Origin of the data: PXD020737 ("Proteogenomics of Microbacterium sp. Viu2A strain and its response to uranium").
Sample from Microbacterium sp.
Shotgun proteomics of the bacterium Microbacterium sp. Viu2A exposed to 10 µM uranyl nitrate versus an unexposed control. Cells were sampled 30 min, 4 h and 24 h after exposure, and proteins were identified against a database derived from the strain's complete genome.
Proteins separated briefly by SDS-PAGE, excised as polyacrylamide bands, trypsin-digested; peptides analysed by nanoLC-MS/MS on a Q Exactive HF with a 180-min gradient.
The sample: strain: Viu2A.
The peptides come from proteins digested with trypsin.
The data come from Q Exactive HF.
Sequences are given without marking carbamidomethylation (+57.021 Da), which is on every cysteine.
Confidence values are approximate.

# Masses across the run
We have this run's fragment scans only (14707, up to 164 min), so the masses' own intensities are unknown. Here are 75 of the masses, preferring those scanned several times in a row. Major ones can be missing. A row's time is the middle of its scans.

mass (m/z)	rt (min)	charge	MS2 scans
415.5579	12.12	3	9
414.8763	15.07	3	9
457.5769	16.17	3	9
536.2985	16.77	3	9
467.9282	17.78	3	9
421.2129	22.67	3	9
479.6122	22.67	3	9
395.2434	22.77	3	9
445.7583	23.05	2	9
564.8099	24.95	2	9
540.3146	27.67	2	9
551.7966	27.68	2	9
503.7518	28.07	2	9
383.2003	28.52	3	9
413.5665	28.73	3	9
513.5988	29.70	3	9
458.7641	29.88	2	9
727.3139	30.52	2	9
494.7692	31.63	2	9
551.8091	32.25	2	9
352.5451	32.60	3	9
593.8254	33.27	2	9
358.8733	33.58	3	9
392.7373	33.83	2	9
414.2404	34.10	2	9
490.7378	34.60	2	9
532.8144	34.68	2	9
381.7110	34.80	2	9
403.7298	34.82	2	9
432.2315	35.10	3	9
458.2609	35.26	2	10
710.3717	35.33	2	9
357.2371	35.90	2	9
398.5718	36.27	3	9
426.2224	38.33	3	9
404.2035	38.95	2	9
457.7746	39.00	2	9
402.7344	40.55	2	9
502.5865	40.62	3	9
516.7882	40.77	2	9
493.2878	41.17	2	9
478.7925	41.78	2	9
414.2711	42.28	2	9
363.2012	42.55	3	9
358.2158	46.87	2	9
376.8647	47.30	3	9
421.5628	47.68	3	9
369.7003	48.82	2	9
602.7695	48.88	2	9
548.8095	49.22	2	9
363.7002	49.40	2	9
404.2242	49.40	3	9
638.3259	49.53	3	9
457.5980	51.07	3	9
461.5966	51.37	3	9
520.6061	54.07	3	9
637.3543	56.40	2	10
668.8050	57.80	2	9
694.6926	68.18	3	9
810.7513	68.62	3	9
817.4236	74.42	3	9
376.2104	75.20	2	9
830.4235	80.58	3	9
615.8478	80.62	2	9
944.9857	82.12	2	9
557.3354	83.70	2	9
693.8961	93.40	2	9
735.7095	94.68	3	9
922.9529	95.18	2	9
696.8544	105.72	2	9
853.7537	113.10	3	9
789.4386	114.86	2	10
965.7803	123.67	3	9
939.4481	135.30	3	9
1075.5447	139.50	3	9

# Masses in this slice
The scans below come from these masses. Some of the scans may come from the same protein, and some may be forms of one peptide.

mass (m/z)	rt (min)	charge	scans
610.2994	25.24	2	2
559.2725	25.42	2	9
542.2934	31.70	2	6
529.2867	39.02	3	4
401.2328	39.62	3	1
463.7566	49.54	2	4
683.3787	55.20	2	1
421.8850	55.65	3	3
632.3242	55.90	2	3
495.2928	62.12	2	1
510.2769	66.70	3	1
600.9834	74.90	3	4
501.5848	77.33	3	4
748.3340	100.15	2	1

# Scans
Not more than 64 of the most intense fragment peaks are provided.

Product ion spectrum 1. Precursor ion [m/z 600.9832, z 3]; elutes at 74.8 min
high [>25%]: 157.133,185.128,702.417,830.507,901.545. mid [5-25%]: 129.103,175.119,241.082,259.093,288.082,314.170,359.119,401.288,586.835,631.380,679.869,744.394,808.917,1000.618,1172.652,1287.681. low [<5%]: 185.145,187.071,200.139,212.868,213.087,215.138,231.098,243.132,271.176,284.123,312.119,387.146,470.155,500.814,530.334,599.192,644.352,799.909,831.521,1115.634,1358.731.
Fragment ions:
mz,ion
175.119,y1 +R
401.288,y3 +IL
530.334,y4 +E
631.380,y5 +T
702.417,y6 +A
830.507,y7 +K
901.545,y8 +A
1000.618,y9 +V
500.814,y9²⁺
1115.634,y10 +D
1172.652,y11 +G
586.835,y11²⁺
1287.681,y12 +D
644.352,y12²⁺
1358.731,y13 +A
679.869,y13²⁺
744.394,y14²⁺ +E
808.917,y15²⁺ +E
185.128,b2 +AL
314.170,b3 +E
271.176,y2-NH3
799.909,y15-H2O²⁺
157.133,a2
187.071,AD internal
200.139,AK internal
213.087,TE-H2O internal
215.138,LE-CO internal
231.098,TE internal
241.082,EE-H2O internal
243.132,LE internal
259.093,EE internal
288.082,DGD internal
359.119,ADGD internal
Top candidate: ALEEADGDVAKATEILR
ID confidence: 99%
Protein: Translation elongation factor Ts (tsf, A0ACD4B1G6, Microbacterium maritypicum)

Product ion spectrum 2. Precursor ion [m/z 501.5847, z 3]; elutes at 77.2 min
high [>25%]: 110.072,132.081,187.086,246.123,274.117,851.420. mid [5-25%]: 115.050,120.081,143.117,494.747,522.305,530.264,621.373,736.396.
Fragment ions:
mz,ion
522.305,y4
621.373,y5 +V
736.396,y6 +D
851.420,y7 +D
494.747,y8²⁺ +H
530.264,y9²⁺ +A
274.117,b2 +SW
246.123,a2
110.072,imm. H
120.081,imm. F
Top candidate: SWVAAHDDVLSFR
ID confidence: 99%
Protein: Isocitrate dehydrogenase [NADP] (MLI01_13220, A0A4Y4B897, Microbacterium maritypicum)

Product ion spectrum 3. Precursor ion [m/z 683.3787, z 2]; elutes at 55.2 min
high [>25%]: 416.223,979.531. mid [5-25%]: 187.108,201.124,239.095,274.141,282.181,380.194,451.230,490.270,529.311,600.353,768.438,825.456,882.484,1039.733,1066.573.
Fragment ions:
mz,ion
416.223,y4
529.311,y5 +L
600.353,y6 +A
768.438,y8 +PA
825.456,y9 +G
882.484,y10 +G
979.531,y11 +P
490.270,y11²⁺
1066.573,y12 +S
201.124,b2 +IS
282.181,b3-H2O
187.108,SV internal
274.141,SVS internal
380.194,PGGPA internal
451.230,PGGPAA internal
Top candidate: ISVSPGGPAALPSGR
ID confidence: 99%
Protein: Glycosyltransferase family 2 protein (F6W70_05895, A0AAD3X5U6, Microbacterium maritypicum)

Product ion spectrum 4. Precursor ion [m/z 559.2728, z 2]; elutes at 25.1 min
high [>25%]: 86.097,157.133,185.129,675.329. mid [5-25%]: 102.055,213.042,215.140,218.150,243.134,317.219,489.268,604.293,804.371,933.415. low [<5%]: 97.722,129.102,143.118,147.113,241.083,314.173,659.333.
Compared with scan 1, the neutral mass is about 683.40 Da lighter. Shared peaks include scan 1's b2 and b3. Moved by the same mass: that scan's y7 to 147.113 (y1 here), y8 to 218.150 (y2 here), y9 to 317.219 (y3 here), y12 to 604.293 (y6 here), y13 to 675.329 (y7 here).
Fragment ions:
mz,ion
147.113,y1 +K
218.150,y2 +A
317.219,y3 +V
489.268,y5 +GD
604.293,y6 +D
675.329,y7 +A
804.371,y8 +E
933.415,y9 +E
185.129,b2 +AL
314.173,b3 +E
129.102,y1-H2O
157.133,a2
215.140,LE-CO internal
243.134,LE internal
86.097,imm. L/I
102.055,imm. E
Top candidate: ALEEADGDVAK
ID confidence: 99%
Protein: Translation elongation factor Ts (tsf, A0ACD4B1G6, Microbacterium maritypicum)

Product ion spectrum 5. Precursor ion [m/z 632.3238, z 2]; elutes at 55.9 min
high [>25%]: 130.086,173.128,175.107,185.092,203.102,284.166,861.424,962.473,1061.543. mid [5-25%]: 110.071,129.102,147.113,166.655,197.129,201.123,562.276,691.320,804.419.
Fragment ions:
mz,ion
147.113,y1 +K
284.166,y2 +H
562.276,y4 +MF
691.320,y5 +E
861.424,y7 +GI
962.473,y8 +T
1061.543,y9 +V
203.102,b2 +TT
129.102,y1-H2O
130.086,y1-NH3
185.092,b2-H2O
175.107,a2
173.128,TV-CO internal
201.123,TV internal
110.071,imm. H
Top candidate: TTVTGIEMFHK
ID confidence: 99%
Protein: Elongation factor Tu (tuf, A0ACD4B3X4, Microbacterium maritypicum)

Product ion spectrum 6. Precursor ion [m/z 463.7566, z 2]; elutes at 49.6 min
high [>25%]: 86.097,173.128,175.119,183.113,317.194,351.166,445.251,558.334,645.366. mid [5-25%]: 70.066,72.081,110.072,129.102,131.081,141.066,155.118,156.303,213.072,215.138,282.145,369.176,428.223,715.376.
Fragment ions:
mz,ion
175.119,y1 +R
317.194,y3 +AA
445.251,y4 +Q
558.334,y5 +I
645.366,y6 +S
282.145,b3 +(pyro)-QVA
369.176,b4 +S
428.223,y4-NH3
351.166,b4-H2O
183.113,a2
72.081,imm. V
86.097,imm. L/I
Top candidate: (pyro)-QVASIQAAR
ID confidence: 99%
Protein: 50S ribosomal protein L9 (rplI, A0ACD4B6M7, Microbacterium maritypicum)

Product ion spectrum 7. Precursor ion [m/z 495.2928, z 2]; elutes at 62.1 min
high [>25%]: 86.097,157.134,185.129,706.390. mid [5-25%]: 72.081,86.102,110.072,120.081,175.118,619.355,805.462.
Fragment ions:
mz,ion
175.118,y1 +R
619.355,y5
706.390,y6 +S
805.462,y7 +V
185.129,b2 +LA
157.134,a2
72.081,imm. V
86.097,imm. L/I
Top candidate: LAVSPLAYR
ID confidence: 99%
Protein: PH domain-containing protein (MLI01_18970, A0A4Y4B8G2, Microbacterium maritypicum)

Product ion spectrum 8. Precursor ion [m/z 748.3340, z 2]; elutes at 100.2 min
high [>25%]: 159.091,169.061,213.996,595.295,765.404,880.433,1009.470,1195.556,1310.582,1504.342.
Fragment ions:
mz,ion
595.295,y4
765.404,y6 +AV
880.433,y7 +D
1009.470,y8 +E
1195.556,y9 +W
1310.582,y10 +D
169.061,b2-NH3
159.091,imm. W
Top candidate: GQDWEDAVAYWR
ID confidence: 99%
Protein: 3-isopropylmalate dehydratase large subunit (leuC, A0ACD4B1P6, Microbacterium maritypicum)

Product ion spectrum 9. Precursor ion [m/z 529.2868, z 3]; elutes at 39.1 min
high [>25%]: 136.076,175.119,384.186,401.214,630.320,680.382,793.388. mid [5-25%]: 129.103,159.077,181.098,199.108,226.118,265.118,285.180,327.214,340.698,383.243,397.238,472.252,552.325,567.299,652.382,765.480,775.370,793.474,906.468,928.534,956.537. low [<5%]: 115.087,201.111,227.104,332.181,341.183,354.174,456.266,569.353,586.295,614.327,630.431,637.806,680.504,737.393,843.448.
Fragment ions:
mz,ion
175.119,y1 +R
401.214,y3 +PE
201.111,y3²⁺
472.252,y4 +A
630.320,y6 +TG
793.388,y7 +Y
906.468,y8 +L
327.214,b3 +IGR
552.325,b5 +PQ
680.382,b6 +Q
340.698,b6²⁺
793.474,b7 +L
397.238,b7²⁺
956.537,b8 +Y
384.186,y3-NH3
775.370,y7-H2O
332.181,b6-NH3²⁺
928.534,a8
159.077,TG internal
199.108,PE-CO internal
226.118,PQ internal
227.104,PE internal
265.118,YT internal
354.174,PQQ internal
136.076,imm. Y
Top candidate: IGRPQQLYTGAPER
ID confidence: 99%
Protein: Citrate synthase (gltA, A0A4Y4BAI9, Microbacterium maritypicum)

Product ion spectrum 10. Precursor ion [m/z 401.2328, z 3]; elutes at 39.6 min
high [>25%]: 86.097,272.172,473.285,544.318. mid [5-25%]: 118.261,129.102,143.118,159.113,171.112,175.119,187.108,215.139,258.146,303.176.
Fragment ions:
mz,ion
175.119,y1 +R
303.176,y2 +Q
473.285,y4 +AV
143.118,GI-CO internal
171.112,GI internal
86.097,imm. L/I
Top candidate: KPWFGIAVQR
ID confidence: 90%
Protein: Cytosine permease (MLI01_21220, A0A4Y4BAY4, Microbacterium maritypicum)

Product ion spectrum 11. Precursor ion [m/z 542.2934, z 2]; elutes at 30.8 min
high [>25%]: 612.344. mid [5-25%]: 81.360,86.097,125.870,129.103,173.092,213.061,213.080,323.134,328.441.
Fragment ions:
mz,ion
612.344,y6
173.092,a2
86.097,imm. L/I
Top candidate: EAGTLPATAPR
ID confidence: 60%
Protein: Cytosine permease (MLI01_21220, A0A4Y4BAY4, Microbacterium maritypicum), if the peptide is right

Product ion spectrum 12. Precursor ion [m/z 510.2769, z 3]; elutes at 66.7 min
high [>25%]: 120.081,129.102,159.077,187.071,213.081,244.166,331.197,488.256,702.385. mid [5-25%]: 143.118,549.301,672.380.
Fragment ions:
mz,ion
244.166,y2 +PK
331.197,y3 +S
549.301,y5 +FA
187.071,b2 +DA
129.102,y1-H2O
159.077,a2
120.081,imm. F
Top candidate: DAEGRPLLQFASPK
ID confidence: 90%
Protein: Probable dual-specificity RNA methyltransferase RlmN (rlmN, A0A4Y4BAH4, Microbacterium maritypicum)

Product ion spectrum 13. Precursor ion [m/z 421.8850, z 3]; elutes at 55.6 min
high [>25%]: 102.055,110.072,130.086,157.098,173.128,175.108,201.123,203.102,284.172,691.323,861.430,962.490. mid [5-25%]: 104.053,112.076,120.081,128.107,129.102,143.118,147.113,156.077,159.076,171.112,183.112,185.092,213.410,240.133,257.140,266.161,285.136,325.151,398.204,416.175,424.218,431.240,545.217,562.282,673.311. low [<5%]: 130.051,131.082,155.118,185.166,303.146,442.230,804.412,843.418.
The same neutral mass as scan 5, in a different charge state and at about the same time. The peaks in common include that scan's b2, y1, y2, y4, y5, y7 and y8.
Fragment ions:
mz,ion
147.113,y1 +K
284.172,y2 +H
431.240,y3 +F
562.282,y4 +M
691.323,y5 +E
804.412,y6 +I
861.430,y7 +G
962.490,y8 +T
203.102,b2 +TT
129.102,y1-H2O
130.086,y1-NH3
266.161,y2-H2O
673.311,y5-H2O
843.418,y7-H2O
185.092,b2-H2O
442.230,b5-H2O
175.108,a2
131.082,TG-CO internal
143.118,GI-CO internal
159.076,TG internal
171.112,GI internal
173.128,TV-CO internal
183.112,TV-H2O internal
201.123,TV internal
257.140,FH-CO internal
285.136,FH internal
416.175,MFH internal
545.217,EMFH internal
102.055,imm. E
104.053,imm. M
110.072,imm. H
120.081,imm. F
Top candidate: TTVTGIEMFHK
ID confidence: 99%
Protein: Elongation factor Tu (tuf, A0ACD4B3X4, Microbacterium maritypicum)

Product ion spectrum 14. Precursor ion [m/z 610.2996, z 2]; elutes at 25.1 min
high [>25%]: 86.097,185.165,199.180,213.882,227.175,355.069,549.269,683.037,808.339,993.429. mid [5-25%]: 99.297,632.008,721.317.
Fragment ions:
mz,ion
549.269,y5
721.317,y7 +GD
808.339,y8 +S
993.429,y10 +NA
227.175,b2 +LL
199.180,a2
86.097,imm. L/I
Top candidate: LLNASGDDGTTR
ID confidence: 90%
Protein: non-specific serine/threonine protein kinase (PWF71_00155, A0AAJ6AND4, Microbacterium maritypicum)

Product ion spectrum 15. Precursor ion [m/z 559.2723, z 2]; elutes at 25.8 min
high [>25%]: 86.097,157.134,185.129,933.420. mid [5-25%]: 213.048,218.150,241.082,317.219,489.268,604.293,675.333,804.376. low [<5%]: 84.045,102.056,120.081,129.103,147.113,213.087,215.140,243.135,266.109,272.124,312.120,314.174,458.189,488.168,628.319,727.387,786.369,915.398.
Same precursor as scan 4. Shared peaks include scan 4's y1, y2, y3, y5, y6, y7, y8 and y9.
Fragment ions:
mz,ion
147.113,y1 +K
218.150,y2 +A
317.219,y3 +V
489.268,y5 +GD
604.293,y6 +D
675.333,y7 +A
804.376,y8 +E
933.420,y9 +E
185.129,b2 +AL
314.174,b3 +E
129.103,y1-H2O
786.369,y8-H2O
157.134,a2
215.140,LE-CO internal
243.135,LE internal
272.124,GDV internal
84.045,imm. E-H2O
86.097,imm. L/I
102.056,imm. E
Top candidate: ALEEADGDVAK
ID confidence: 99%
Protein: Translation elongation factor Ts (tsf, A0ACD4B1G6, Microbacterium maritypicum)

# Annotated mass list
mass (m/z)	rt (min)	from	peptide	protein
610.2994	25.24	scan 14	LLNASGDDGTTR	non-specific serine/threonine protein kinase (A0AAJ6AND4)
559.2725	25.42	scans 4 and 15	ALEEADGDVAK	tsf
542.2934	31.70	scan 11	EAGTLPATAPR (uncertain)	Cytosine permease (A0A4Y4BAY4), if the peptide is right
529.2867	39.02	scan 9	IGRPQQLYTGAPER	gltA
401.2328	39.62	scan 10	KPWFGIAVQR	Cytosine permease (A0A4Y4BAY4)
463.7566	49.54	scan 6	(pyro)-QVASIQAAR	rplI
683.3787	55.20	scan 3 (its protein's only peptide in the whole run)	ISVSPGGPAALPSGR	Glycosyltransferase family 2 protein (A0AAD3X5U6) (rests on one peptide)
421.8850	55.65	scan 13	TTVTGIEMFHK	tuf
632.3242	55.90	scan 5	TTVTGIEMFHK	tuf
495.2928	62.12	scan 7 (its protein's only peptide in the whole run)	LAVSPLAYR	PH domain-containing protein (A0A4Y4B8G2) (rests on one peptide)
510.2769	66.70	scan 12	DAEGRPLLQFASPK	rlmN
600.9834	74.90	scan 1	ALEEADGDVAKATEILR	tsf
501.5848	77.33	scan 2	SWVAAHDDVLSFR	Isocitrate dehydrogenase [NADP] (A0A4Y4B897)
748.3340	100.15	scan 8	GQDWEDAVAYWR	leuC

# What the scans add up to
- Scans 1, 4 and 15: 2 peptides of Translation elongation factor Ts (tsf, A0ACD4B1G6, Microbacterium maritypicum). These scans cover residues 26-42 of its 275 residues.